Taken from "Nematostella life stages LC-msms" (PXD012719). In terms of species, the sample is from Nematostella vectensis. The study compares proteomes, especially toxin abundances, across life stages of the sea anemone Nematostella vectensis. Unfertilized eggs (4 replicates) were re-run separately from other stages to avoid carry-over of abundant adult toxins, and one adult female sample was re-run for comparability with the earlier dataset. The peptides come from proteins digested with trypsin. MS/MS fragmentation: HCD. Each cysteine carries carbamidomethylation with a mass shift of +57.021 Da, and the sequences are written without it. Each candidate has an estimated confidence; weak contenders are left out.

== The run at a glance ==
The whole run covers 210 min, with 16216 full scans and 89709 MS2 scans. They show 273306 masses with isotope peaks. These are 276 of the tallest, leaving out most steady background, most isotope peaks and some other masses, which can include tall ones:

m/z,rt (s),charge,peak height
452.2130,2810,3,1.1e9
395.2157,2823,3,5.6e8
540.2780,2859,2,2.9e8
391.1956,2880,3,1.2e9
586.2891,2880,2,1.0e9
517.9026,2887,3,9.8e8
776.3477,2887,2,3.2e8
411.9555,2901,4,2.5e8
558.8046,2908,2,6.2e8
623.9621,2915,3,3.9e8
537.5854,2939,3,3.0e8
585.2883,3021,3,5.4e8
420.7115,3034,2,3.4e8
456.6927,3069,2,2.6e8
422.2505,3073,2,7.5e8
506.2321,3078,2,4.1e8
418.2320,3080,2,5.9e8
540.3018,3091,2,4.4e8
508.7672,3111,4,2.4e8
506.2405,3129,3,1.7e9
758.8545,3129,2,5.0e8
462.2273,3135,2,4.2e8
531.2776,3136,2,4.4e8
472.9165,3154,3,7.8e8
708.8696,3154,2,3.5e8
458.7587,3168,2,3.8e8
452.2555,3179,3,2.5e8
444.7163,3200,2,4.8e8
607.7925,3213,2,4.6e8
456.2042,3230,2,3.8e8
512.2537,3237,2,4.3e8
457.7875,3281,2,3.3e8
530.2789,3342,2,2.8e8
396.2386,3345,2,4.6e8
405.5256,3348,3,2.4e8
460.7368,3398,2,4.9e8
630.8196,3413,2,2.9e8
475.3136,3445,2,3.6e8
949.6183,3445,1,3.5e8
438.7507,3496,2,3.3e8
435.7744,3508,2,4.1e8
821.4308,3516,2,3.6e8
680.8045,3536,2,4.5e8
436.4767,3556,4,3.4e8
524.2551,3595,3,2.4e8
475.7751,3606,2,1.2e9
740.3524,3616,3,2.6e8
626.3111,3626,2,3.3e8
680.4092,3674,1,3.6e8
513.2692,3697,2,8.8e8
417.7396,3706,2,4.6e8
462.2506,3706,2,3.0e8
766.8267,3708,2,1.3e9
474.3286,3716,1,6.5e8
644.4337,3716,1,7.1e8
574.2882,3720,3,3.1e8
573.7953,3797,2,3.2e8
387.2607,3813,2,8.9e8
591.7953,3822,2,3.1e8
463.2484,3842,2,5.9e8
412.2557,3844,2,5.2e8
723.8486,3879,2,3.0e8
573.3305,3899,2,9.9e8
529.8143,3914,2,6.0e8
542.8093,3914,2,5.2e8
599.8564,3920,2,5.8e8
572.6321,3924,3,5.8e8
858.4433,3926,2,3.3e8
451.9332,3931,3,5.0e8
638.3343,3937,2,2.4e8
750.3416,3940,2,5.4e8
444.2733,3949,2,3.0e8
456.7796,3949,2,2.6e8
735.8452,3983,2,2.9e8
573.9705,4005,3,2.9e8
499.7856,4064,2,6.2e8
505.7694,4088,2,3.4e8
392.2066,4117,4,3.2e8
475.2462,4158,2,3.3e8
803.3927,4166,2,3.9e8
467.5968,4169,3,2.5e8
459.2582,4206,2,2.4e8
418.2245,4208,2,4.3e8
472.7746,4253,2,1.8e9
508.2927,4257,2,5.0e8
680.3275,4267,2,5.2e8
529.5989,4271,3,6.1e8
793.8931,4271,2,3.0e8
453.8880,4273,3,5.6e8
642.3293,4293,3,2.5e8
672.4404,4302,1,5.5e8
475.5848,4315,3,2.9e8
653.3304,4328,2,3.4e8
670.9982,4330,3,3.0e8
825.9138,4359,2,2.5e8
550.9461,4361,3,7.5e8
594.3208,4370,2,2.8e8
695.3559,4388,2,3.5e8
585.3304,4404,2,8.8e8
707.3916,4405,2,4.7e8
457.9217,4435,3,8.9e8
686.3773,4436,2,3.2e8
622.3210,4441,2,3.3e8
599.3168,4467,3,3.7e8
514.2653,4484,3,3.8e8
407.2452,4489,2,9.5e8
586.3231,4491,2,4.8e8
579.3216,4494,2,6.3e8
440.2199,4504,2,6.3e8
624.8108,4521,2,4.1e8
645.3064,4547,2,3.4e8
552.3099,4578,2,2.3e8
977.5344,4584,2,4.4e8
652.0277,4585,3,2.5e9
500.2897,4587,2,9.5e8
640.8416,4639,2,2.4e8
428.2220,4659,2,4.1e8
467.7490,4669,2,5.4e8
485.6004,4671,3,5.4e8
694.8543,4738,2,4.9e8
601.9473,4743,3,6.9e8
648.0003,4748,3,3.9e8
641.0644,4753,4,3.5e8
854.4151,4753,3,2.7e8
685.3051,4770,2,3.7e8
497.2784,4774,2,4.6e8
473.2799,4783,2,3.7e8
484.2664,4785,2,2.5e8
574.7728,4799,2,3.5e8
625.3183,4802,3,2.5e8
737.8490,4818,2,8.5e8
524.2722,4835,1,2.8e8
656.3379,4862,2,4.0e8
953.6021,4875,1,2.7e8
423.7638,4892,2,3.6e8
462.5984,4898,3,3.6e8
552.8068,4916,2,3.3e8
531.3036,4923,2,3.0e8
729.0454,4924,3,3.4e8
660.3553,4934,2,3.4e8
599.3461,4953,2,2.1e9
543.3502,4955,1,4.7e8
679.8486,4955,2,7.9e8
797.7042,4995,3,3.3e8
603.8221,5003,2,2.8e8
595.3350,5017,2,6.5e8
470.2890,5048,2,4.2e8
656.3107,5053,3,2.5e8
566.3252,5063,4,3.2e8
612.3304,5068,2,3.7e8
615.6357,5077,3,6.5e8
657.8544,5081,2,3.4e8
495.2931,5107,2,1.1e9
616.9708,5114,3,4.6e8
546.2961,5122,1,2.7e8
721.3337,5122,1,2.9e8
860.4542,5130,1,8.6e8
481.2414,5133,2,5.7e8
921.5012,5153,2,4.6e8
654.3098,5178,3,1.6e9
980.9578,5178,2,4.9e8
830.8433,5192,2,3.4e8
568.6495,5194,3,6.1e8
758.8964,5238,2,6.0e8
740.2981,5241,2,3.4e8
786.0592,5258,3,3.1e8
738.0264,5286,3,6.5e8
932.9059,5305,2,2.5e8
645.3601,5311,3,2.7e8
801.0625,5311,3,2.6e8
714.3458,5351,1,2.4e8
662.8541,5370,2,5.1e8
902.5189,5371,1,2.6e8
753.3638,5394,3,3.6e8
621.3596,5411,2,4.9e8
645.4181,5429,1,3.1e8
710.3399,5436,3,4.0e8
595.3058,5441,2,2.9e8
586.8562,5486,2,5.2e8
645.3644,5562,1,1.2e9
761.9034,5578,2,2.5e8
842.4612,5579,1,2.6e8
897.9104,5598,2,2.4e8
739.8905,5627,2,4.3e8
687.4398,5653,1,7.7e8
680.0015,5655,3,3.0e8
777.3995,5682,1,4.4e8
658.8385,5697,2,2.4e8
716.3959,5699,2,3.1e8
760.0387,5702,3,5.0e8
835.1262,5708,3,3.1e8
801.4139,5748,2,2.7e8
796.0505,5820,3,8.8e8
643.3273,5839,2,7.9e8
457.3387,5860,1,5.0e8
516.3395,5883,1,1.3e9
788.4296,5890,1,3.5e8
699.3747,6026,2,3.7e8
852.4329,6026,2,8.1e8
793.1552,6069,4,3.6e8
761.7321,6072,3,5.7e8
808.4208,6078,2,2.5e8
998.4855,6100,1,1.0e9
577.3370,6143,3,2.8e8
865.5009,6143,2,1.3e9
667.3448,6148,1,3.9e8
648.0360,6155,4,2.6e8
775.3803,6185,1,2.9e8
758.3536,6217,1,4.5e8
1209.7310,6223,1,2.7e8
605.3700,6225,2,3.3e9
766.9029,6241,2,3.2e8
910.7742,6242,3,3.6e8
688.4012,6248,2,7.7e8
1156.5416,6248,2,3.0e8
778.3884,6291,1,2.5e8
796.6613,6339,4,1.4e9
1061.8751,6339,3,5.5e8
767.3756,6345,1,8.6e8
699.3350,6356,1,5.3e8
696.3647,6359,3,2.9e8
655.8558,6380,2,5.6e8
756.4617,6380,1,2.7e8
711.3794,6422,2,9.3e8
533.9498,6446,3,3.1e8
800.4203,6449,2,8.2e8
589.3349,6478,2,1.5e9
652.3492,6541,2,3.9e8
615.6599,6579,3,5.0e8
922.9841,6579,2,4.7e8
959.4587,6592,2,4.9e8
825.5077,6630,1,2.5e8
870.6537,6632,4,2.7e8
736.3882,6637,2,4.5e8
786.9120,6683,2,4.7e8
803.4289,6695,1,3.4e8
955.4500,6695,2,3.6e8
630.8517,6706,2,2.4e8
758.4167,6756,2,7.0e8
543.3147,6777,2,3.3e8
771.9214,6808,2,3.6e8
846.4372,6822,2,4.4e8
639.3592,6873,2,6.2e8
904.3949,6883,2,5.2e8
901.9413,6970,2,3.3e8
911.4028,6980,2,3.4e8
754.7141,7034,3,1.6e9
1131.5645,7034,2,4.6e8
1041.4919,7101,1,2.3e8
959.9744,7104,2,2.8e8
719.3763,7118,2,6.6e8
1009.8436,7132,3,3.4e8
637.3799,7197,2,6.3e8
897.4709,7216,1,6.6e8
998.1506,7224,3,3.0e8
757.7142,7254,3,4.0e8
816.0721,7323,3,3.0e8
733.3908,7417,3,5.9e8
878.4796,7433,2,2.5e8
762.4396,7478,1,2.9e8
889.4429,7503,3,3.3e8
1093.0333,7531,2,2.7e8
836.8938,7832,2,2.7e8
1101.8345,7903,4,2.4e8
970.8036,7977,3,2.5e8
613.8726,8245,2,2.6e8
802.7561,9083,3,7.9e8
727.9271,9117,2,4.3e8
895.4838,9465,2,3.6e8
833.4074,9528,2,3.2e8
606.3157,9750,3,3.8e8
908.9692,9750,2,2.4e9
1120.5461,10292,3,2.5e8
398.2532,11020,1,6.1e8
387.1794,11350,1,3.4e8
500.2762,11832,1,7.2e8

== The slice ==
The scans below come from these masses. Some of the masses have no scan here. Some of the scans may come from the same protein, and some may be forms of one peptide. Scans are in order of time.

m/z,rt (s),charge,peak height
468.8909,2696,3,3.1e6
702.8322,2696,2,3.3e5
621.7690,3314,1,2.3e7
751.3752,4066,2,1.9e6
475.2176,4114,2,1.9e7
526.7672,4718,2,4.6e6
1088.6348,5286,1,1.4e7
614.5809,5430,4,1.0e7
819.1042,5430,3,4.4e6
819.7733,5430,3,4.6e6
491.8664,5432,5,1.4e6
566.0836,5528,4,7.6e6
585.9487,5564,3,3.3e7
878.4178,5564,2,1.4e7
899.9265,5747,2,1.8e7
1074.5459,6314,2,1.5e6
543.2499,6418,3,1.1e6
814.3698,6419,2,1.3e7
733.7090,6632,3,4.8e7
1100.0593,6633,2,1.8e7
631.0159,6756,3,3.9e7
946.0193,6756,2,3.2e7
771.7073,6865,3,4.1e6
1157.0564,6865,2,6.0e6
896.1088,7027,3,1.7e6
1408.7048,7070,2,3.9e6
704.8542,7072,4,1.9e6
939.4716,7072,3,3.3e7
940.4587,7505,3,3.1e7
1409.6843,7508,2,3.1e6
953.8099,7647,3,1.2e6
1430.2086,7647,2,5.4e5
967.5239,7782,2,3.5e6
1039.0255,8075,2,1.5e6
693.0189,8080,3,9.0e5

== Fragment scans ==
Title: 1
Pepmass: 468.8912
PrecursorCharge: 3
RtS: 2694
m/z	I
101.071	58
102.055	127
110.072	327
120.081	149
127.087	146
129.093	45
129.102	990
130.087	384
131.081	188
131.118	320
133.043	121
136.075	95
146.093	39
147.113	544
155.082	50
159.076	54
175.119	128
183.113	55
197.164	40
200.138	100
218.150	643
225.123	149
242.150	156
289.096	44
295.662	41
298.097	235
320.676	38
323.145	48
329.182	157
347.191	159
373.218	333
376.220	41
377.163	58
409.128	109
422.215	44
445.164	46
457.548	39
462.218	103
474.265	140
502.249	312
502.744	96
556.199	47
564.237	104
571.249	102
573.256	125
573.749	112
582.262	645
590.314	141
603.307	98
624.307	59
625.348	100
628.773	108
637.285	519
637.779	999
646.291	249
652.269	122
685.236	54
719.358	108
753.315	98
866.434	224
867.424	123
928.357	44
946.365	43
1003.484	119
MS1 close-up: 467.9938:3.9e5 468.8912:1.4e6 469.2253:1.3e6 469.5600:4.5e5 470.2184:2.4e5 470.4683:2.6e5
Top candidate: IQCHFEKDEAK
ID confidence: 99%
Competing matches: none found
Peaks accounted for: 147.113 y1, 218.150 y2, 347.191 y3, 462.218 y4, 590.314 y5, 295.662 y5++, 719.358 y6, 866.434 y7, 1003.484 y8, 502.249 y8++, 582.262 y9++, 646.291 y10++, 242.150 b2, 129.102 y1-H2O, 130.087 y1-NH3, 200.138 y2-H2O, 329.182 y3-H2O, 573.256 y9-H2O++, 573.749 y9-NH3++, 637.285 y10-H2O++, 637.779 y10-NH3++, 225.123 b2-NH3, 289.096 QC internal, 298.097 CH internal, 445.164 CHF internal, 101.071 Imm-Q, 102.055 Imm-E, 110.072 Imm-H, 120.081 Imm-F, 133.043 Imm-C(cam)

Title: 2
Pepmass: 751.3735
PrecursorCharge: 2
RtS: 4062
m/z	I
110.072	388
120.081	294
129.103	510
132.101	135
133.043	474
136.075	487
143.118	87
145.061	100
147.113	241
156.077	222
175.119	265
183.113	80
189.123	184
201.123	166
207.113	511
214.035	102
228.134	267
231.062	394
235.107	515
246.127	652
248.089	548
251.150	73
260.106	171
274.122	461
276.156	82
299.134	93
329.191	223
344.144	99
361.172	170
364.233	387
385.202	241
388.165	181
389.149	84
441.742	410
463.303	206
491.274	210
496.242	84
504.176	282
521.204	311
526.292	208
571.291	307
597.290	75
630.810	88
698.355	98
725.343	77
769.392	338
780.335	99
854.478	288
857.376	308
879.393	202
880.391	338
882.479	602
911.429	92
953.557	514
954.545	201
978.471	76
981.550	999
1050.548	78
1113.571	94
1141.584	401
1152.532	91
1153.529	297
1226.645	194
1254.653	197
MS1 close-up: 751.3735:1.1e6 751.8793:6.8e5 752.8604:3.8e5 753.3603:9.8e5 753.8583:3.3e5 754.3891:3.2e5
Top candidate: ATRPGSGAALVCLND
ID confidence: 99%
Competing matches: none found
Peaks accounted for: 248.089 y2, 361.172 y3, 521.204 y4, 329.191 b3, 698.355 b8, 769.392 b9, 385.202 b9++, 882.479 b10, 441.742 b10++, 981.550 b11, 491.274 b11++, 1141.584 b12, 571.291 b12++, 1254.653 b13, 231.062 y2-NH3, 344.144 y3-NH3, 504.176 y4-NH3, 854.478 a10, 953.557 a11, 299.134 PGSG internal, 388.165 CLN internal, 133.043 Imm-C(cam)

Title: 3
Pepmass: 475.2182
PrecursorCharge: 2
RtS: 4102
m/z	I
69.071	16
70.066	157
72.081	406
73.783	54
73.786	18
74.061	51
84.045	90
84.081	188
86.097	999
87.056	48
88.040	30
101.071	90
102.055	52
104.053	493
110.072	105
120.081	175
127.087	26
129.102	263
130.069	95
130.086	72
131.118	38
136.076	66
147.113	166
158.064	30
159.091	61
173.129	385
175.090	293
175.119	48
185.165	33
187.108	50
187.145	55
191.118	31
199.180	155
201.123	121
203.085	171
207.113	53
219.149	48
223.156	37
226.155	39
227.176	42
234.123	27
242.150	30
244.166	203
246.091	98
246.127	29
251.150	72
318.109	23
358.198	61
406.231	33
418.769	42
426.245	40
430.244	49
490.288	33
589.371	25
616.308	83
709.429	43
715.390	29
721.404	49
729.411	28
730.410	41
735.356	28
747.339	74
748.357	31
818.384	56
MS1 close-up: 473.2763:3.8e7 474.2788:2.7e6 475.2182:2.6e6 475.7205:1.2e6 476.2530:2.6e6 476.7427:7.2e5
Top candidate: MAMGEWPK
ID confidence: 99%
Competing matches: none found
Peaks accounted for: 147.113 y1, 244.166 y2, 430.244 y3, 616.308 y5, 818.384 y7, 203.085 b2, 129.102 y1-H2O, 130.086 y1-NH3, 226.155 y2-H2O, 175.090 a2, 318.109 MGE internal, 70.066 Imm-P, 84.045 Imm-E-H2O, 84.081 Imm-K-NH3, 102.055 Imm-E, 104.053 Imm-M, 159.091 Imm-W

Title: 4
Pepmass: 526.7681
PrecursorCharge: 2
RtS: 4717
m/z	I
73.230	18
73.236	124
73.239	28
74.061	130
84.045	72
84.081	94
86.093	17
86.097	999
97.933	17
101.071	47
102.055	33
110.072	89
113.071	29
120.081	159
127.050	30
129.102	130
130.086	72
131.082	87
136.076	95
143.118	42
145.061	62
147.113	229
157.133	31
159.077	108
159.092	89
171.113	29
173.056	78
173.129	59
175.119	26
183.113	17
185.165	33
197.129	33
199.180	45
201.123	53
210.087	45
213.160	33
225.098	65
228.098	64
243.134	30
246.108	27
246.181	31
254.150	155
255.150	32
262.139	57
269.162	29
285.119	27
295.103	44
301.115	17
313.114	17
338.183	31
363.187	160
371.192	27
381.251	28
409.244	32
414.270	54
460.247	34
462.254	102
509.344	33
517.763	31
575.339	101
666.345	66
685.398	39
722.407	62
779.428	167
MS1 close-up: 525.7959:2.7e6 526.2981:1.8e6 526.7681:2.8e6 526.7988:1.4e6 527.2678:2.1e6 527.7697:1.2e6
Top candidate: N(+0.98)GTGFLVTDK
ID confidence: 98%
Competing matches: none found
Peaks accounted for: 147.113 y1, 262.139 y2, 363.187 y3, 462.254 y4, 575.339 y5, 722.407 y6, 779.428 y7, 173.056 b2, 129.102 y1-H2O, 130.086 y1-NH3, 460.247 y9-H2O++, 313.114 b4-H2O, 145.061 a2, 246.108 a3, 517.763 prec-H2O++, 131.082 GT-CO internal, 159.077 GT internal, 173.129 VT-CO internal, 183.113 VT-H2O internal, 185.165 LV-CO internal, 201.123 VT internal, 213.160 LV internal, 74.061 Imm-T, 84.081 Imm-K-NH3, 86.097 Imm-L/I, 120.081 Imm-F

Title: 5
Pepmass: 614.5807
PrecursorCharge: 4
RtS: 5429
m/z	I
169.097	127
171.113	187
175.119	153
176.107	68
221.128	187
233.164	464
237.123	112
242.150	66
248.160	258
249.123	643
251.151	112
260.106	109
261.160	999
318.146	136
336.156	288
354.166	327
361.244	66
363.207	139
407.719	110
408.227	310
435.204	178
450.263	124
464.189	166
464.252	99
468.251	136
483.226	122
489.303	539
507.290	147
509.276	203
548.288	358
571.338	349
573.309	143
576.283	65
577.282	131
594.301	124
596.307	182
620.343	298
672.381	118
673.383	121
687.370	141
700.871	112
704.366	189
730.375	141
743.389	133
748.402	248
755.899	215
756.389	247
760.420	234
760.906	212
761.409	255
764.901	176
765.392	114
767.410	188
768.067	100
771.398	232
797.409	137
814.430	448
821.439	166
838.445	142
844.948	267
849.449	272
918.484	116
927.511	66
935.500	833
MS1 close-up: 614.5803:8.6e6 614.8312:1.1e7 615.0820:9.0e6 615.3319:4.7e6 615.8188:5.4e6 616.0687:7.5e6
Top candidate: KKELDEAIQNTHLPAFMGALTK
ID confidence: 99%
Competing matches: none found
Peaks accounted for: 248.160 y2, 361.244 y3, 489.303 y5, 620.343 y6, 767.410 y7, 838.445 y8, 935.500 y9, 468.251 y9++, 700.871 y13++, 764.901 y14++, 821.439 y15++, 743.389 b6, 814.430 b7, 407.719 b7++, 927.511 b8, 704.366 b12++, 760.906 b13++, 844.948 b15++, 918.484 b16++, 755.899 y14-H2O++, 756.389 y14-NH3++, 797.409 b7-NH3, 242.150 GAL internal, 260.106 MGA internal, 761.409 b13++ isotope

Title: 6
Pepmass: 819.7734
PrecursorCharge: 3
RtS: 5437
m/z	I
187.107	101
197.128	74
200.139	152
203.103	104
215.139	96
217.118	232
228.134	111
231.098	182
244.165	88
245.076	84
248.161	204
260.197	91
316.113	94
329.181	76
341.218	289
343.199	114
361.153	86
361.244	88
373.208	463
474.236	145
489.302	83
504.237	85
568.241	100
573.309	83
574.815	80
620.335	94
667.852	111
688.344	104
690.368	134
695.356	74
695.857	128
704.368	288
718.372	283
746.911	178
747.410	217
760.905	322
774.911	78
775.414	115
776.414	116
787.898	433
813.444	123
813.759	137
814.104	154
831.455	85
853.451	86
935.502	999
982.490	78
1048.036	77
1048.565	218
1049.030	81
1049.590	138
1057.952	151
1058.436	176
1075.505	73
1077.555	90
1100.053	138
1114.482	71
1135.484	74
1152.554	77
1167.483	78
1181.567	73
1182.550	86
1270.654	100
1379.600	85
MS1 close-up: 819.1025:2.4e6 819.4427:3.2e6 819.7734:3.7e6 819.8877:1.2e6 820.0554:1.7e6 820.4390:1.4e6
Top candidate: KKELDEAIQNTHLPAFMGALTK isolated at M+2
ID confidence: 90%
Competing matches: none found
Peaks accounted for: 248.161 y2, 361.244 y3, 489.302 y5, 620.335 y6, 935.502 y9, 1100.053 y20++, 1270.654 b11, 704.368 b12++, 760.905 b13++, 1048.036 b19++, 695.356 b12-H2O++, 695.857 b12-NH3++, 316.113 DEA internal, 343.199 GALT internal

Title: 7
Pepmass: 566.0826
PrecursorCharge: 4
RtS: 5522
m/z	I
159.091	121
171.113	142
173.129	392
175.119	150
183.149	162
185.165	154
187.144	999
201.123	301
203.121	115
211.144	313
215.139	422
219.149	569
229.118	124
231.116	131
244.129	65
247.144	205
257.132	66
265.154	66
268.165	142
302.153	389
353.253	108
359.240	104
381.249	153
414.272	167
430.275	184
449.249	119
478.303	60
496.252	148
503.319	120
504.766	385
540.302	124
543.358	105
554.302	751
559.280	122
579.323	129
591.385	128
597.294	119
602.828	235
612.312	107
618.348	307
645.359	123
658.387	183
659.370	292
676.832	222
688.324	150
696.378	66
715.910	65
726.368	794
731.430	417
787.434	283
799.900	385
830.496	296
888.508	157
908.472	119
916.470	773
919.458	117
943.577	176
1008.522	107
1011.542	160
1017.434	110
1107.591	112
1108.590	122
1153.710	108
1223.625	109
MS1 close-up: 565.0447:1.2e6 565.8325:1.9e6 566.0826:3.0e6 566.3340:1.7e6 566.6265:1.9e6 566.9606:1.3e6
Top candidate: KELHAPFGQVPLLVIDDKIK isolated at M+1
ID confidence: 90%
Competing matches: none found
Peaks accounted for: 503.319 y4, 618.348 y5, 731.430 y6, 830.496 y7, 943.577 y8, 1153.710 y10, 579.323 b5, 1008.522 b9, 504.766 b9++, 1107.591 b10, 554.302 b10++, 602.828 b11++, 659.370 b12++, 715.910 b13++, 496.252 b9-NH3++, 1108.590 b10 isotope

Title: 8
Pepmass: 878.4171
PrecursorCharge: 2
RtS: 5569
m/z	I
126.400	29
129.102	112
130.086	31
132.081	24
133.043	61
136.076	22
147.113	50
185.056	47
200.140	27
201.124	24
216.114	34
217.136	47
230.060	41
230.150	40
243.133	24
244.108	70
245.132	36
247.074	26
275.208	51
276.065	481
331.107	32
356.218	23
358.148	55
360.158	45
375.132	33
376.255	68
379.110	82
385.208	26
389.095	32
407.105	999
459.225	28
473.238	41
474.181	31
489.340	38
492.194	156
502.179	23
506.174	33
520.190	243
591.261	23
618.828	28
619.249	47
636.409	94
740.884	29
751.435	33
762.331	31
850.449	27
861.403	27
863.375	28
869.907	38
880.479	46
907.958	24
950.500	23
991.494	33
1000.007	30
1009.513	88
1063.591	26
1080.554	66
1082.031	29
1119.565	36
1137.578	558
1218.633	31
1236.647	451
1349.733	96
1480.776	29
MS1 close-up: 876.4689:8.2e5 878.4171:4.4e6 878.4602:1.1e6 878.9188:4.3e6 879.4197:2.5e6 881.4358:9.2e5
Top candidate: CDMIVGAEEDFLTKK
ID confidence: 99%
Competing matches: none found
Peaks accounted for: 147.113 y1, 275.208 y2, 376.255 y3, 489.340 y4, 636.409 y5, 751.435 y6, 880.479 y7, 1009.513 y8, 1080.554 y9, 1137.578 y10, 1236.647 y11, 618.828 y11++, 1349.733 y12, 1480.776 y13, 740.884 y13++, 276.065 b2, 407.105 b3, 520.190 b4, 129.102 y1-H2O, 130.086 y1-NH3, 1119.565 y10-H2O, 1218.633 y11-H2O, 389.095 b3-H2O, 502.179 b4-H2O, 133.043 a1, 379.110 a3, 492.194 a4, 869.907 prec-NH3++, 217.136 MI-CO internal, 230.150 TK internal, 245.132 MI internal, 247.074 DM internal, 360.158 DMI internal, 459.225 DMIV internal

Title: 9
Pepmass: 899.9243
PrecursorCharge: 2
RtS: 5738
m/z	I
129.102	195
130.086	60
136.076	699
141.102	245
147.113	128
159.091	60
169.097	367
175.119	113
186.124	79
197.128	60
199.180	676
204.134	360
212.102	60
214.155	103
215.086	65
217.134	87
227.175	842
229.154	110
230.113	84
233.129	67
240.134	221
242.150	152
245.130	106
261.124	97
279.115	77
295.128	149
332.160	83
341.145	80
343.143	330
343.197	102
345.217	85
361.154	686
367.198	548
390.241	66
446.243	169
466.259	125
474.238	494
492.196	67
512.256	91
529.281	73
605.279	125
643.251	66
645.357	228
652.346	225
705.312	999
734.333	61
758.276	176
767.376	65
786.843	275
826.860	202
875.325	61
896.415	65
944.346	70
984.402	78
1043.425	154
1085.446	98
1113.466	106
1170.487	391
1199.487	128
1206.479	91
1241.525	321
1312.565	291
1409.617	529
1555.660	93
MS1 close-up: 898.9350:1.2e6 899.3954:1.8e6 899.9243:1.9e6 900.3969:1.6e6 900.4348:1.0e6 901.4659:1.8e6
Top candidate: ILYPAAGGCEDWVYGK
ID confidence: 99%
Competing matches: none found
Peaks accounted for: 147.113 y1, 204.134 y2, 367.198 y3, 652.346 y5, 767.376 y6, 896.415 y7, 1113.466 y9, 1170.487 y10, 1241.525 y11, 1312.565 y12, 1409.617 y13, 705.312 y13++, 786.843 y14++, 227.175 b2, 390.241 b3, 129.102 y1-H2O, 130.086 y1-NH3, 186.124 y2-H2O, 1555.660 y14-NH3, 199.180 a2, 141.102 PA-CO internal, 169.097 PA internal, 233.129 YP-CO internal, 240.134 PAA internal, 261.124 YP internal, 332.160 YPA internal, 136.076 Imm-Y, 159.091 Imm-W

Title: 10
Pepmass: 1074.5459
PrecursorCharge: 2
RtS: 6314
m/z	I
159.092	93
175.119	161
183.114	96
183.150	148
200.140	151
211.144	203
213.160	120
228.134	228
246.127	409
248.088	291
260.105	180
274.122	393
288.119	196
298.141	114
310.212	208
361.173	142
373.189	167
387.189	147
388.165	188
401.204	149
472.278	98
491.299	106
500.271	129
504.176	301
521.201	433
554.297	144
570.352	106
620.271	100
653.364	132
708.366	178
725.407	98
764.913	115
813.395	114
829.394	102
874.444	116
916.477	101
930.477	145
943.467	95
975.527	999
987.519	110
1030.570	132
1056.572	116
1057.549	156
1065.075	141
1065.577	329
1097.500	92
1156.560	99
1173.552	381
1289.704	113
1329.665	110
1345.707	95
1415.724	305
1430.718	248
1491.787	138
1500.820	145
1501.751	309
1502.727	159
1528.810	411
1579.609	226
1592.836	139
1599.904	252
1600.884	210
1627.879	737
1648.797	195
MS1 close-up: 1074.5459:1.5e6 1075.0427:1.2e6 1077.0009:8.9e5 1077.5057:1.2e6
Compared with scan 2, this peptide measures about 646.34 Da heavier. Recurring here: that scan's y2, y3 and y4. Moved by the same mass, divided by the ion's charge: scan 2's b3 to 975.527 (b9 here), b9 to 1415.724 (b15 here), b9++ to 708.366 (b15++ here), b10 to 1528.810 (b16 here), b10++ to 764.913 (b16++ here).
Top candidate: VSEALFATRPGSGAALVCLND
ID confidence: 99%
Competing matches: none found
Peaks accounted for: 248.088 y2, 361.173 y3, 521.201 y4, 620.271 y5, 1173.552 y12, 1329.665 y13, 1430.718 y14, 1501.751 y15, 1648.797 y16, 387.189 b4, 500.271 b5, 975.527 b9, 1415.724 b15, 708.366 b15++, 1528.810 b16, 764.913 b16++, 1627.879 b17, 504.176 y4-NH3, 298.141 b3-H2O, 472.278 a5, 1500.820 a16, 200.140 LN-CO internal, 213.160 LV internal, 228.134 LN internal, 246.127 CL-CO internal, 260.105 VC internal, 274.122 CL internal, 288.119 SEA internal, 373.189 LVC internal, 388.165 CLN internal, 401.204 SEAL internal

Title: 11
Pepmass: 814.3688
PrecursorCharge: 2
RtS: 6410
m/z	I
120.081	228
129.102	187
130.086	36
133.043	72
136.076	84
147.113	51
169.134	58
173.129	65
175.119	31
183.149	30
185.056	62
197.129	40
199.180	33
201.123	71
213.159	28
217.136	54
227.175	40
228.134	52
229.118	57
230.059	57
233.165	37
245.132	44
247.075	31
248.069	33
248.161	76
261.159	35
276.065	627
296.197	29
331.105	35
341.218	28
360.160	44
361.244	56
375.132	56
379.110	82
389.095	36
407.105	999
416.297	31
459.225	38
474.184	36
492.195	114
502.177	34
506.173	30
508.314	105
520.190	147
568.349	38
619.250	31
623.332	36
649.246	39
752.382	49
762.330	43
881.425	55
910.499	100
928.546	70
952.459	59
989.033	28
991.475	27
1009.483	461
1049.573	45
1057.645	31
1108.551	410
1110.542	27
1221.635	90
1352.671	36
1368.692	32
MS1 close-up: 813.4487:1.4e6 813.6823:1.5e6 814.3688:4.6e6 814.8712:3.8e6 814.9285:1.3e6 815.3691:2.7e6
Against scan 8, the neutral mass is about 128.10 Da lighter. The peaks in common include scan 8's b2, b3, b4 and y1. Shifted by that mass: that scan's y3 to 248.161 (y2 here), y4 to 361.244 (y3 here), y5 to 508.314 (y4 here), y7 to 752.382 (y6 here), y8 to 881.425 (y7 here).
Top candidate: CDMIVGAEEDFLTK
ID confidence: 99%
Competing matches: none found
Peaks accounted for: 147.113 y1, 248.161 y2, 361.244 y3, 508.314 y4, 752.382 y6, 881.425 y7, 952.459 y8, 1009.483 y9, 1108.551 y10, 1221.635 y11, 1352.671 y12, 276.065 b2, 407.105 b3, 520.190 b4, 129.102 y1-H2O, 130.086 y1-NH3, 991.475 y9-H2O, 389.095 b3-H2O, 502.177 b4-H2O, 133.043 a1, 248.069 a2, 379.110 a3, 492.195 a4, 213.159 IV internal, 217.136 MI-CO internal, 228.134 VGA internal, 233.165 FL-CO internal, 245.132 MI internal, 247.075 DM internal, 261.159 FL internal, 341.218 IVGA internal, 360.160 DMI internal, 459.225 DMIV internal, 120.081 Imm-F

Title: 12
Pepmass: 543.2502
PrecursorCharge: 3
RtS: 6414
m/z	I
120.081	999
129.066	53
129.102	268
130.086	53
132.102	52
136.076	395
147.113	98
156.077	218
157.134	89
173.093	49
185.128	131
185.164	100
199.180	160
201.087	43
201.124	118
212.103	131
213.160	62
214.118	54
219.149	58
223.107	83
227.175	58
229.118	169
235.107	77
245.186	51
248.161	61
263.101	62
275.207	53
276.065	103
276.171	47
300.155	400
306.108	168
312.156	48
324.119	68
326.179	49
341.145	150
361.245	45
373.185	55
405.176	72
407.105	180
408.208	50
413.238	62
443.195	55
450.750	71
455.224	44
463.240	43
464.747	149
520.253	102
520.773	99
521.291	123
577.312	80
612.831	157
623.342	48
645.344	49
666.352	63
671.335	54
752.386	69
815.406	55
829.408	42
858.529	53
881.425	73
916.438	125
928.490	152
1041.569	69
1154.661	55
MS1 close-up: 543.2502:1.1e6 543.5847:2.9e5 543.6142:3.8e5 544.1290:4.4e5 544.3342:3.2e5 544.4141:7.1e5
Same neutral mass as scan 11, at another charge and at about the same time. The peaks in common include scan 11's b2, b3, y1, y2, y3, y6 and y7.
Top candidate: CDMIVGAEEDFLTK
ID confidence: 99%
Competing matches: none found
Peaks accounted for: 147.113 y1, 248.161 y2, 361.245 y3, 623.342 y5, 752.386 y6, 881.425 y7, 276.065 b2, 407.105 b3, 129.102 y1-H2O, 130.086 y1-NH3, 120.081 Imm-F

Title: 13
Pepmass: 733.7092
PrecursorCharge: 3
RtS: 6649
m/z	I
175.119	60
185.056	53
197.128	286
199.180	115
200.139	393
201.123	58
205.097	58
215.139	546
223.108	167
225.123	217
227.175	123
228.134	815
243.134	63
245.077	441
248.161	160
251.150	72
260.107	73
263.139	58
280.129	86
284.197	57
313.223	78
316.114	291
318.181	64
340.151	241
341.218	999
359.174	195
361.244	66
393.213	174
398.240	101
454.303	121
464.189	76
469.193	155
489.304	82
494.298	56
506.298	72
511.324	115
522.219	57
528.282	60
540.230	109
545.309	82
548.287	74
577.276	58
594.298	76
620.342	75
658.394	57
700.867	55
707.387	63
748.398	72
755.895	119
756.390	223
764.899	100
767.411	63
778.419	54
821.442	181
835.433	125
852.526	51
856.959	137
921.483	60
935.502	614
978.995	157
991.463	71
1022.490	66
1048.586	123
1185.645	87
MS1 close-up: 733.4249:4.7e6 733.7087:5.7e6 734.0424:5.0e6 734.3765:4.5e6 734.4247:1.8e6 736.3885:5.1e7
Against scan 5, this peptide measures about 256.19 Da lighter. Shared peaks include scan 5's y3, y5, y6, y7, y9, y13++, y14++ and y15++.
Top candidate: ELDEAIQNTHLPAFMGALTK
ID confidence: 99%
Competing matches: none found
Peaks accounted for: 248.161 y2, 361.244 y3, 489.304 y5, 620.342 y6, 767.411 y7, 935.502 y9, 1048.586 y10, 1185.645 y11, 700.867 y13++, 764.899 y14++, 821.442 y15++, 856.959 y16++, 921.483 y17++, 978.995 y18++, 243.134 b2, 755.895 y14-H2O++, 756.390 y14-NH3++, 225.123 b2-H2O, 340.151 b3-H2O, 469.193 b4-H2O, 540.230 b5-H2O, 215.139 a2, 260.107 MGA internal, 316.114 DEA internal

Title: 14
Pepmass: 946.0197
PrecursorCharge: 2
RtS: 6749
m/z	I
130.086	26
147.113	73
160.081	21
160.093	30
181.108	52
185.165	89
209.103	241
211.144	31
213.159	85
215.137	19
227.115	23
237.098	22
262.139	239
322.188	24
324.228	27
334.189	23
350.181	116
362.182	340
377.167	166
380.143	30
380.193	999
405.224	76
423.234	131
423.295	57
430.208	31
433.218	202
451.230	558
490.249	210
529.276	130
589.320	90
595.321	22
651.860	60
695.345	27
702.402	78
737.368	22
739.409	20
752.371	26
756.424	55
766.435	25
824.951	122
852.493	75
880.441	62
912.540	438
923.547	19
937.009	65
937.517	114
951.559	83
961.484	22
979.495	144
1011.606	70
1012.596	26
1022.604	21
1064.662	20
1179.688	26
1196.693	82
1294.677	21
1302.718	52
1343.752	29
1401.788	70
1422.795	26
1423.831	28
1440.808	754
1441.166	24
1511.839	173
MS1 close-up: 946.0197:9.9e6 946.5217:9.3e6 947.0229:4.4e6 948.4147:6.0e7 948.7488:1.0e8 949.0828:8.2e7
Top candidate: ELHAPFGQVPLLVIDDK
ID confidence: 99%
Competing matches: none found
Peaks accounted for: 147.113 y1, 262.139 y2, 377.167 y3, 490.249 y4, 589.320 y5, 702.402 y6, 912.540 y8, 1011.606 y9, 1196.693 y11, 1343.752 y12, 1440.808 y13, 1511.839 y14, 756.424 y14++, 824.951 y15++, 380.193 b3, 451.230 b4, 695.345 b6, 752.371 b7, 979.495 b9, 595.321 b11++, 1302.718 b12, 651.860 b12++, 1401.788 b13, 130.086 y1-NH3, 1422.795 y13-H2O, 362.182 b3-H2O, 433.218 b4-H2O, 961.484 b9-H2O, 215.137 a2, 423.234 a4, 937.009 prec-H2O++, 181.108 HA-CO internal, 185.165 LV-CO internal, 209.103 HA internal, 211.144 PL internal, 213.159 LV internal, 322.188 LHA internal, 324.228 PLL internal, 423.295 VPLL internal, 430.208 PFGQ internal, 529.276 PFGQV internal, 937.517 prec-H2O++ isotope

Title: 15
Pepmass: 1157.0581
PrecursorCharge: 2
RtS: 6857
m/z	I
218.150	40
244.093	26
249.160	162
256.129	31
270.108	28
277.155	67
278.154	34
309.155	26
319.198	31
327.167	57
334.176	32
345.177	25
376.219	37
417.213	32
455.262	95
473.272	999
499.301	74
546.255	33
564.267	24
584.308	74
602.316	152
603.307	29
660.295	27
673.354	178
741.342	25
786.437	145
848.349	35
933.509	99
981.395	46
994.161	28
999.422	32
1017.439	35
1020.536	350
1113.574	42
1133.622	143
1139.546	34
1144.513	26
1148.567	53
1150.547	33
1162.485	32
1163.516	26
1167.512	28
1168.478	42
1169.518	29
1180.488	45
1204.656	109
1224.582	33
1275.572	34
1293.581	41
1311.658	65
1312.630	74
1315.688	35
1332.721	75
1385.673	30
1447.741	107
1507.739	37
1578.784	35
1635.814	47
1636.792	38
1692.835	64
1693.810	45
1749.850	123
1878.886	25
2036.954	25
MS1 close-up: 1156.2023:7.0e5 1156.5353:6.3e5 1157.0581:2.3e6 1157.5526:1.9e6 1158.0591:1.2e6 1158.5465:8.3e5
Top candidate: YIGTEGGGMDQAISFLAEPGTAK
ID confidence: 99%
Competing matches: none found
Peaks accounted for: 218.150 y2, 319.198 y3, 376.219 y4, 473.272 y5, 602.316 y6, 673.354 y7, 786.437 y8, 933.509 y9, 1020.536 y10, 1133.622 y11, 1204.656 y12, 1332.721 y13, 1447.741 y14, 1578.784 y15, 1635.814 y16, 1692.835 y17, 1749.850 y18, 1878.886 y19, 2036.954 y21, 277.155 b2, 334.176 b3, 564.267 b5, 981.395 b10, 1180.488 b12, 1293.581 b13, 455.262 y5-H2O, 584.308 y6-H2O, 1315.688 y13-NH3, 417.213 b4-H2O, 546.255 b5-H2O, 660.295 b7-H2O, 1162.485 b12-H2O, 1275.572 b13-H2O, 249.160 a2, 244.093 DQ internal, 256.129 PGT internal, 327.167 PGTA internal

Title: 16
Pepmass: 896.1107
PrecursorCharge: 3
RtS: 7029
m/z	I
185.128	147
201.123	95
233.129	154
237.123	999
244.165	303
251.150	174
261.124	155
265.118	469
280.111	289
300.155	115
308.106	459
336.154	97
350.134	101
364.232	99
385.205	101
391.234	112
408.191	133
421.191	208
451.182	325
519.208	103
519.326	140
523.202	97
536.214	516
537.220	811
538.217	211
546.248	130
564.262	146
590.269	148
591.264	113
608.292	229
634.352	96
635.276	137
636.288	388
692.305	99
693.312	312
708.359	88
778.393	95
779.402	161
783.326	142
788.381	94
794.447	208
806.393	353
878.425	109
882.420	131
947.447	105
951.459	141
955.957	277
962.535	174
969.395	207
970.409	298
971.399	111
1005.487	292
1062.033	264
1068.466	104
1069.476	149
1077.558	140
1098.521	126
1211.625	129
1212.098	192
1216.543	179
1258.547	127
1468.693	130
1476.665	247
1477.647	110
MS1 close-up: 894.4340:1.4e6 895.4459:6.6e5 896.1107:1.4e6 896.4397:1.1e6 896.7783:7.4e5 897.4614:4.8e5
Top candidate: TYADIIVFNACNNLDSGALDKFPK
ID confidence: 99%
Competing matches: none found
Peaks accounted for: 244.165 y2, 391.234 y3, 519.326 y4, 634.352 y5, 962.535 y9, 1077.558 y10, 882.420 y16++, 955.957 y17++, 1005.487 y18++, 1062.033 y19++, 265.118 b2, 336.154 b3, 451.182 b4, 564.262 b5, 947.447 y17-NH3++, 546.248 b5-H2O, 237.123 a2, 300.155 ADI internal, 350.134 YAD internal

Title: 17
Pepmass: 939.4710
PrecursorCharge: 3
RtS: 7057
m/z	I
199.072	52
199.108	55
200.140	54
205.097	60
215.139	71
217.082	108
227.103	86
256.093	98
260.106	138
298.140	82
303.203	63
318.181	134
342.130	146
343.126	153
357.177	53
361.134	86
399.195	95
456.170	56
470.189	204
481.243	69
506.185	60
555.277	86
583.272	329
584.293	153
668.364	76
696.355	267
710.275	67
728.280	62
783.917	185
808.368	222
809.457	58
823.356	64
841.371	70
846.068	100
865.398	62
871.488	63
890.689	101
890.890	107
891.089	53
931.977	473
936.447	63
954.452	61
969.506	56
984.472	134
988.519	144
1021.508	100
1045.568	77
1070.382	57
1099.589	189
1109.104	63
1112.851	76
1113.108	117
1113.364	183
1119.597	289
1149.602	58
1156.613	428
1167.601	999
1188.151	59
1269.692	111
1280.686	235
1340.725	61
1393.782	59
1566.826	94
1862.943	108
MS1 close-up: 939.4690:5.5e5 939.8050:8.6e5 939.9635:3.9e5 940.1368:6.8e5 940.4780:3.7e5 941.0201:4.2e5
Top candidate: DTGSYGFLLPEDQIIPTGHETLEGVK
ID confidence: 90%
Competing matches: none found
Peaks accounted for: 303.203 y3, 969.506 y9, 1167.601 y11, 1280.686 y12, 1393.782 y13, 1862.943 y17, 931.977 y17++, 988.519 y18++, 217.082 b2, 361.134 b4, 728.280 b7, 841.371 b8, 954.452 b9, 1021.508 b19++, 1149.602 y11-H2O, 199.072 b2-H2O, 256.093 b3-H2O, 343.126 b4-H2O, 506.185 b5-H2O, 710.275 b7-H2O, 823.356 b8-H2O, 936.447 b9-H2O, 199.108 PT internal, 205.097 GF internal, 215.139 TL internal, 227.103 PE internal, 318.181 GFL internal, 342.130 PED internal, 357.177 DQI internal, 470.189 PEDQ internal, 481.243 YGFL internal, 583.272 PEDQI internal, 696.355 PEDQII internal

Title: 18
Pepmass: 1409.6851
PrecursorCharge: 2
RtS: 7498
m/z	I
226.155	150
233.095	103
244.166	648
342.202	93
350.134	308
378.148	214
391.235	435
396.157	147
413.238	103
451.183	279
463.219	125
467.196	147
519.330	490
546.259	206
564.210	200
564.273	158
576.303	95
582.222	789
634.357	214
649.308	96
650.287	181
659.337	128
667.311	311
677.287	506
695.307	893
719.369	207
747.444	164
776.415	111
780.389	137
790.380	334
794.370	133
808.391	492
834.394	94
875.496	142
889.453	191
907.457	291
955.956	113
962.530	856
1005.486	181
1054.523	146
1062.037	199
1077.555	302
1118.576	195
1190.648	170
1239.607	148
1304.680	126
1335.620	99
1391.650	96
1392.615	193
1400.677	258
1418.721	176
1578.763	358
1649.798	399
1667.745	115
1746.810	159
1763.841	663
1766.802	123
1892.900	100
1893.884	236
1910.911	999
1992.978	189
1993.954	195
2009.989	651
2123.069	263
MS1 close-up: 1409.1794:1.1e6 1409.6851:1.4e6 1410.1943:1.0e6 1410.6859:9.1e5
Top candidate: MTYADIIVFNACNNLDSGALDKFPK isolated at M+1
ID confidence: 99%
Competing matches: none found
Peaks accounted for: 244.166 y2, 391.235 y3, 519.330 y4, 634.357 y5, 747.444 y6, 875.496 y8, 962.530 y9, 1077.555 y10, 1190.648 y11, 1304.680 y12, 1418.721 y13, 1578.763 y14, 1649.798 y15, 1763.841 y16, 1910.911 y17, 955.956 y17++, 2009.989 y18, 1005.486 y18++, 2123.069 y19, 1062.037 y19++, 1118.576 y20++, 233.095 b2, 396.157 b3, 467.196 b4, 582.222 b5, 695.307 b6, 808.391 b7, 907.457 b8, 1054.523 b9, 1239.607 b11, 226.155 y2-H2O, 1746.810 y16-NH3, 1892.900 y17-H2O, 1893.884 y17-NH3, 1992.978 y18-NH3, 378.148 b3-H2O, 564.210 b5-H2O, 677.287 b6-H2O, 790.380 b7-H2O, 889.453 b8-H2O, 667.311 a6, 1400.677 prec-NH3++, 342.202 DII internal, 350.134 YAD internal, 413.238 ADII internal, 451.183 TYAD internal, 463.219 YADI internal

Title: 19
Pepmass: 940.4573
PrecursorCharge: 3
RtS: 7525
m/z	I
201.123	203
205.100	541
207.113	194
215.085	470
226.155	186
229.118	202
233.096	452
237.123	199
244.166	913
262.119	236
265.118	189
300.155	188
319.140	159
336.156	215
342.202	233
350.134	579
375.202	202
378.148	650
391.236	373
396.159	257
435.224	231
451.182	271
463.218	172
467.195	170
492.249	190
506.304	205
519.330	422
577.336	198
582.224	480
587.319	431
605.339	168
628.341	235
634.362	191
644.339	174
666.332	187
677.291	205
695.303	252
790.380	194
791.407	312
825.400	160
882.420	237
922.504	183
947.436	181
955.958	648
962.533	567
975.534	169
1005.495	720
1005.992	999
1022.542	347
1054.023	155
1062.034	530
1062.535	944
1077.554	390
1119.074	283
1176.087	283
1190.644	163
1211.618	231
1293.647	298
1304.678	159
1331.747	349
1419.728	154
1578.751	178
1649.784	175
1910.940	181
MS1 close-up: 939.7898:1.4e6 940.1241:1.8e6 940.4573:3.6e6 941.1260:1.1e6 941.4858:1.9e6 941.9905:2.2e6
Top candidate: MTYADIIVFNACNNLDSGALDKFPK isolated at M+2
ID confidence: 99%
Competing matches: none found
Peaks accounted for: 244.166 y2, 391.236 y3, 519.330 y4, 634.362 y5, 962.533 y9, 1077.554 y10, 1190.644 y11, 1304.678 y12, 1578.751 y14, 1649.784 y15, 825.400 y15++, 882.420 y16++, 955.958 y17++, 1005.495 y18++, 1062.034 y19++, 1176.087 y21++, 1211.618 y22++, 233.096 b2, 396.159 b3, 467.195 b4, 582.224 b5, 695.303 b6, 226.155 y2-H2O, 587.319 y11-NH3++, 644.339 y12-NH3++, 947.436 y17-NH3++, 215.085 b2-H2O, 378.148 b3-H2O, 677.291 b6-H2O, 790.380 b7-H2O, 205.100 a2, 201.123 DI-CO internal, 229.118 DI internal, 237.123 TY-CO internal, 262.119 FN internal, 265.118 TY internal, 300.155 ADI internal, 336.156 TYA internal, 342.202 DII internal, 350.134 YAD internal, 451.182 TYAD internal, 463.218 YADI internal, 1005.992 y18++ isotope, 1062.535 y19++ isotope

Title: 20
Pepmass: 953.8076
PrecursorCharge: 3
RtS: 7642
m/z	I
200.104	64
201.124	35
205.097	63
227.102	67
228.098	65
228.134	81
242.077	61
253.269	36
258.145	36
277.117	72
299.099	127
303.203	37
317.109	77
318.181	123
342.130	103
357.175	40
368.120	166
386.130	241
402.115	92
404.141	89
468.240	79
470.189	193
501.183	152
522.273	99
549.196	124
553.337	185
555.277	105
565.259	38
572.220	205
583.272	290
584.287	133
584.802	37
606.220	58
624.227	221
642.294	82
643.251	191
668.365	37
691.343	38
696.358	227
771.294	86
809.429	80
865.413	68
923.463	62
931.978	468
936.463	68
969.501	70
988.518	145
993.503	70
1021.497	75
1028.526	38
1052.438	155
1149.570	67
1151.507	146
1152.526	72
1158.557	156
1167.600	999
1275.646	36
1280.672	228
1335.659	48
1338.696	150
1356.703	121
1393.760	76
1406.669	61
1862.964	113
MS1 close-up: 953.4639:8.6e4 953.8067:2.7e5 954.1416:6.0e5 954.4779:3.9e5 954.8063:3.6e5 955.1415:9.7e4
Top candidate: (+43.01)-DTGSYGFLLPEDQIIPTGHETLEGVK
ID confidence: 40%
Competing matches: another sequence or form (60%)
Peaks accounted for: 303.203 y3, 969.501 y9, 1167.600 y11, 1393.760 y13, 1862.964 y17, 931.978 y17++, 988.518 y18++, 317.109 b3, 404.141 b4, 624.227 b6, 771.294 b7, 923.463 y17-NH3++, 242.077 b2-H2O, 299.099 b3-H2O, 386.130 b4-H2O, 549.196 b5-H2O, 606.220 b6-H2O, 205.097 GF internal, 227.102 PE internal, 318.181 GFL internal, 342.130 PED internal, 357.175 DQI internal, 470.189 PEDQ internal, 583.272 PEDQI internal, 696.358 PEDQII internal

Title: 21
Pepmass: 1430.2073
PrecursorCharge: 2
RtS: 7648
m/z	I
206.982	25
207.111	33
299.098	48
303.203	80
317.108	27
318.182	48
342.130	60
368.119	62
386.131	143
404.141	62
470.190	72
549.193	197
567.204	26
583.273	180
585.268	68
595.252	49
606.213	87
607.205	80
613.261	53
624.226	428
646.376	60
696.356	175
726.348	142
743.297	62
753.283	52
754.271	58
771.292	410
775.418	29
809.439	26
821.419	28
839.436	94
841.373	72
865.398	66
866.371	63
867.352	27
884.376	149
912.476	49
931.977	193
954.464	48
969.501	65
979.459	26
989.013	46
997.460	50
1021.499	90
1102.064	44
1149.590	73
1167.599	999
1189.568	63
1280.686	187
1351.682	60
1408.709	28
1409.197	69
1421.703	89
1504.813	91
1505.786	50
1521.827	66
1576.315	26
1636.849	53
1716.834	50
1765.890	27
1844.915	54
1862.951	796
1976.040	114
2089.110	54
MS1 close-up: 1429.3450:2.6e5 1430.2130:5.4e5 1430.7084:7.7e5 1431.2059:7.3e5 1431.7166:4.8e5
Compared with scan 17, this peptide measures about 43.01 Da heavier. The peaks in common include scan 17's y3, y9, y11, y12, y17 and y17++. Moved by the same mass: scan 17's b4 to 404.141, b7 to 771.292, b8 to 884.376, b9 to 997.460.
Top candidate: (+43.01)-DTGSYGFLLPEDQIIPTGHETLEGVK
ID confidence: 80%
Competing matches: another sequence or form (20%)
Peaks accounted for: 303.203 y3, 646.376 y6, 775.418 y7, 912.476 y8, 969.501 y9, 1167.599 y11, 1280.686 y12, 1521.827 y14, 1636.849 y15, 1765.890 y16, 1862.951 y17, 931.977 y17++, 1976.040 y18, 2089.110 y19, 317.108 b3, 404.141 b4, 567.204 b5, 624.226 b6, 771.292 b7, 884.376 b8, 997.460 b9, 1149.590 y11-H2O, 299.098 b3-H2O, 386.131 b4-H2O, 549.193 b5-H2O, 606.213 b6-H2O, 753.283 b7-H2O, 866.371 b8-H2O, 979.459 b9-H2O, 743.297 a7, 1421.703 prec-NH3++, 318.182 GFL internal, 342.130 PED internal, 470.190 PEDQ internal, 583.273 PEDQI internal, 696.356 PEDQII internal

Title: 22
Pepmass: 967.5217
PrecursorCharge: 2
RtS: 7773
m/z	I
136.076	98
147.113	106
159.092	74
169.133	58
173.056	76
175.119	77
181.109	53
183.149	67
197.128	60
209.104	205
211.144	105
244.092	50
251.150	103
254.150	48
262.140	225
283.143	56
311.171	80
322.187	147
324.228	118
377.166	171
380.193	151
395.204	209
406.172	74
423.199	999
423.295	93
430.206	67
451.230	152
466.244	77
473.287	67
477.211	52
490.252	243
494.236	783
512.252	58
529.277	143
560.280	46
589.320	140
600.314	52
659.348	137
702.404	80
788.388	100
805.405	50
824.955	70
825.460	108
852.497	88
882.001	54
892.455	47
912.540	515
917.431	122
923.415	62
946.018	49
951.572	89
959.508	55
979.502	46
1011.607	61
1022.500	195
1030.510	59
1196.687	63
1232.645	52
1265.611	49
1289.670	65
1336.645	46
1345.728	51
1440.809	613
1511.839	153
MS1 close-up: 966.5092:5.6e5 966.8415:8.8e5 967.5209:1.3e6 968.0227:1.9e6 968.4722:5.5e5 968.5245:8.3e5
Relative to scan 14, this peptide measures about 43.00 Da heavier. Shared peaks include scan 14's y5, y6, y8, y9, y11, y13, y14 and y15++. Moved by the same mass: scan 14's b3 to 423.199, b4 to 494.236, b9 to 1022.500, b12 to 1345.728.
Top candidate: (+43.01)-ELHAPFGQVPLLVIDDK
ID confidence: 90%
Competing matches: none found
Peaks accounted for: 147.113 y1, 262.140 y2, 377.166 y3, 490.252 y4, 589.320 y5, 702.404 y6, 912.540 y8, 1011.607 y9, 1196.687 y11, 1440.809 y13, 1511.839 y14, 824.955 y15++, 173.056 b1, 423.199 b3, 494.236 b4, 1022.500 b9, 560.280 b10++, 1232.645 b11, 1345.728 b12, 395.204 a3, 466.244 a4, 169.133 VP-CO internal, 181.109 HA-CO internal, 183.149 PL-CO internal, 197.128 VP internal, 209.104 HA internal, 211.144 PL internal, 251.150 LH internal, 322.187 LHA internal, 324.228 PLL internal, 423.295 VPLL internal, 430.206 PFGQ internal, 529.277 PFGQV internal, 825.460 y15++ isotope

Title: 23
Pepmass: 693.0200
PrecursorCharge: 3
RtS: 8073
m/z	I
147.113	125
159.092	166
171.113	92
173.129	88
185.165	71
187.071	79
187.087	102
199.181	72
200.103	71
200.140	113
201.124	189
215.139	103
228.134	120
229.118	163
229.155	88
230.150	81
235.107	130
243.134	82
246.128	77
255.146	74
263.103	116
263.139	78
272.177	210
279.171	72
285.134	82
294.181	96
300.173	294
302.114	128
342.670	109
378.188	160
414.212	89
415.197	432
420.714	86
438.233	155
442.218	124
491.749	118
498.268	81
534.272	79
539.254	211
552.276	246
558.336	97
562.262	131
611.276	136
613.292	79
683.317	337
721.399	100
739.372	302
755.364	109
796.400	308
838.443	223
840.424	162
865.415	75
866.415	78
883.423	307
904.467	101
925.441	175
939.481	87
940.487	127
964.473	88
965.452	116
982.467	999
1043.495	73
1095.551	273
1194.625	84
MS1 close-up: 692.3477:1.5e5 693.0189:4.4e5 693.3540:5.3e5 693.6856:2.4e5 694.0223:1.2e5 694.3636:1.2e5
Top candidate: (+43.01)-TKPQDAAQVLGELMNGSFK
ID confidence: 85%
Competing matches: another sequence or form (15%)
Peaks accounted for: 147.113 y1, 294.181 y2, 438.233 y4, 552.276 y5, 683.317 y6, 796.400 y7, 925.441 y8, 982.467 y9, 1095.551 y10, 1194.625 y11, 498.268 b4, 613.292 b5, 342.670 b6++, 755.364 b7, 378.188 b7++, 883.423 b8, 442.218 b8++, 491.749 b9++, 534.272 y5-H2O, 255.146 b2-H2O, 865.415 b8-H2O, 964.473 b9-H2O, 171.113 LG internal, 187.071 DA internal, 200.103 AQ internal, 200.140 QV-CO internal, 215.139 EL-CO internal, 228.134 QV internal, 235.107 SF internal, 243.134 EL internal, 611.276 PQDAAQ internal, 866.415 b8-H2O isotope

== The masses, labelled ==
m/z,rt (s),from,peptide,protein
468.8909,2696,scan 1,IQCHFEKDEAK,Glutathione transferase (A7RTW9)
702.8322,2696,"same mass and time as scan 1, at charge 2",IQCHFEKDEAK,Glutathione transferase (A7RTW9)
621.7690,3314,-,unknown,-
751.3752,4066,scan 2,ATRPGSGAALVCLND,N-acetylgalactosamine kinase (A7RIH5)
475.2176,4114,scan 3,MAMGEWPK,Glutathione transferase (A7RTW9)
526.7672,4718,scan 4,N(+0.98)GTGFLVTDK,Glutathione transferase (A7RTW9)
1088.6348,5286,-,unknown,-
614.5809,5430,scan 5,KKELDEAIQNTHLPAFMGALTK,Glutathione transferase (A7RTW9)
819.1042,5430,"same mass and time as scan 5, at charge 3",KKELDEAIQNTHLPAFMGALTK,Glutathione transferase (A7RTW9)
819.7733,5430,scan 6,KKELDEAIQNTHLPAFMGALTK isolated at M+2,Glutathione transferase (A7RTW9)
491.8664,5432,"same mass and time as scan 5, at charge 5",KKELDEAIQNTHLPAFMGALTK,Glutathione transferase (A7RTW9)
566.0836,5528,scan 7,KELHAPFGQVPLLVIDDKIK isolated at M+1,Glutathione transferase (A7RTW9)
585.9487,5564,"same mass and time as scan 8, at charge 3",CDMIVGAEEDFLTKK,Glutathione transferase (A7RTW9)
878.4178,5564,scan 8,CDMIVGAEEDFLTKK,Glutathione transferase (A7RTW9)
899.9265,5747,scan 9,ILYPAAGGCEDWVYGK,Peptidase M14 domain-containing protein (A7SU58)
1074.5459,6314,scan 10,VSEALFATRPGSGAALVCLND,N-acetylgalactosamine kinase (A7RIH5)
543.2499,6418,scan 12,CDMIVGAEEDFLTK,Glutathione transferase (A7RTW9)
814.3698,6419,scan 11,CDMIVGAEEDFLTK,Glutathione transferase (A7RTW9)
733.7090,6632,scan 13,ELDEAIQNTHLPAFMGALTK,Glutathione transferase (A7RTW9)
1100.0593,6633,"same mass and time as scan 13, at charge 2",ELDEAIQNTHLPAFMGALTK,Glutathione transferase (A7RTW9)
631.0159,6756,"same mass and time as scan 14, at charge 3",ELHAPFGQVPLLVIDDK,Glutathione transferase (A7RTW9)
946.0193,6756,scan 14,ELHAPFGQVPLLVIDDK,Glutathione transferase (A7RTW9)
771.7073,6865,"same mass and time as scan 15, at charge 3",YIGTEGGGMDQAISFLAEPGTAK,N-acetylgalactosamine kinase (A7RIH5)
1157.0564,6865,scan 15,YIGTEGGGMDQAISFLAEPGTAK,N-acetylgalactosamine kinase (A7RIH5)
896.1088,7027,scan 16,TYADIIVFNACNNLDSGALDKFPK,Glutathione transferase (A7RTW9)
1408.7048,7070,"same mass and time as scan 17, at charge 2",DTGSYGFLLPEDQIIPTGHETLEGVK,Peptidase M14 domain-containing protein (A7SU58)
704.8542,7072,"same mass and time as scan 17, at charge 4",DTGSYGFLLPEDQIIPTGHETLEGVK,Peptidase M14 domain-containing protein (A7SU58)
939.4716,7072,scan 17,DTGSYGFLLPEDQIIPTGHETLEGVK,Peptidase M14 domain-containing protein (A7SU58)
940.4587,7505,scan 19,MTYADIIVFNACNNLDSGALDKFPK isolated at M+2,Glutathione transferase (A7RTW9)
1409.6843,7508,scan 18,MTYADIIVFNACNNLDSGALDKFPK isolated at M+1,Glutathione transferase (A7RTW9)
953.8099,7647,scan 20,(+43.01)-DTGSYGFLLPEDQIIPTGHETLEGVK (only a guess),"Peptidase M14 domain-containing protein (A7SU58), if the peptide is right"
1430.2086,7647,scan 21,(+43.01)-DTGSYGFLLPEDQIIPTGHETLEGVK (uncertain),"Peptidase M14 domain-containing protein (A7SU58), if the peptide is right"
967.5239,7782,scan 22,(+43.01)-ELHAPFGQVPLLVIDDK,Glutathione transferase (A7RTW9)
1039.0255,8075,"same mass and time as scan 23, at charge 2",(+43.01)-TKPQDAAQVLGELMNGSFK,N-acetylgalactosamine kinase (A7RIH5)
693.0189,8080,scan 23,(+43.01)-TKPQDAAQVLGELMNGSFK,N-acetylgalactosamine kinase (A7RIH5)

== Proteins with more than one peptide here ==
- Scans 1, 3, 4, 5, 6, 7, 8, 11, 12, 13, 14, 16, 18, 19 and 22: 11 peptides of Glutathione transferase (NEMVEDRAFT_v1g162659, A7RTW9). These scans cover residues 34-41, 44-63, 91-138 and 143-177 of its 203 residues.
- Scans 2, 10, 15 and 23: 4 peptides of N-acetylgalactosamine kinase (NEMVEDRAFT_v1g197607, A7RIH5). These scans cover residues 172-194, 344-362 and 431-451 of its 451 residues.
- Scans 9 and 17: 2 peptides of Peptidase M14 domain-containing protein (NEMVEDRAFT_v1g131865, A7SU58). These scans cover residues 13-28 and 41-66 of its 74 residues. Scans 20 and 21 may belong here too.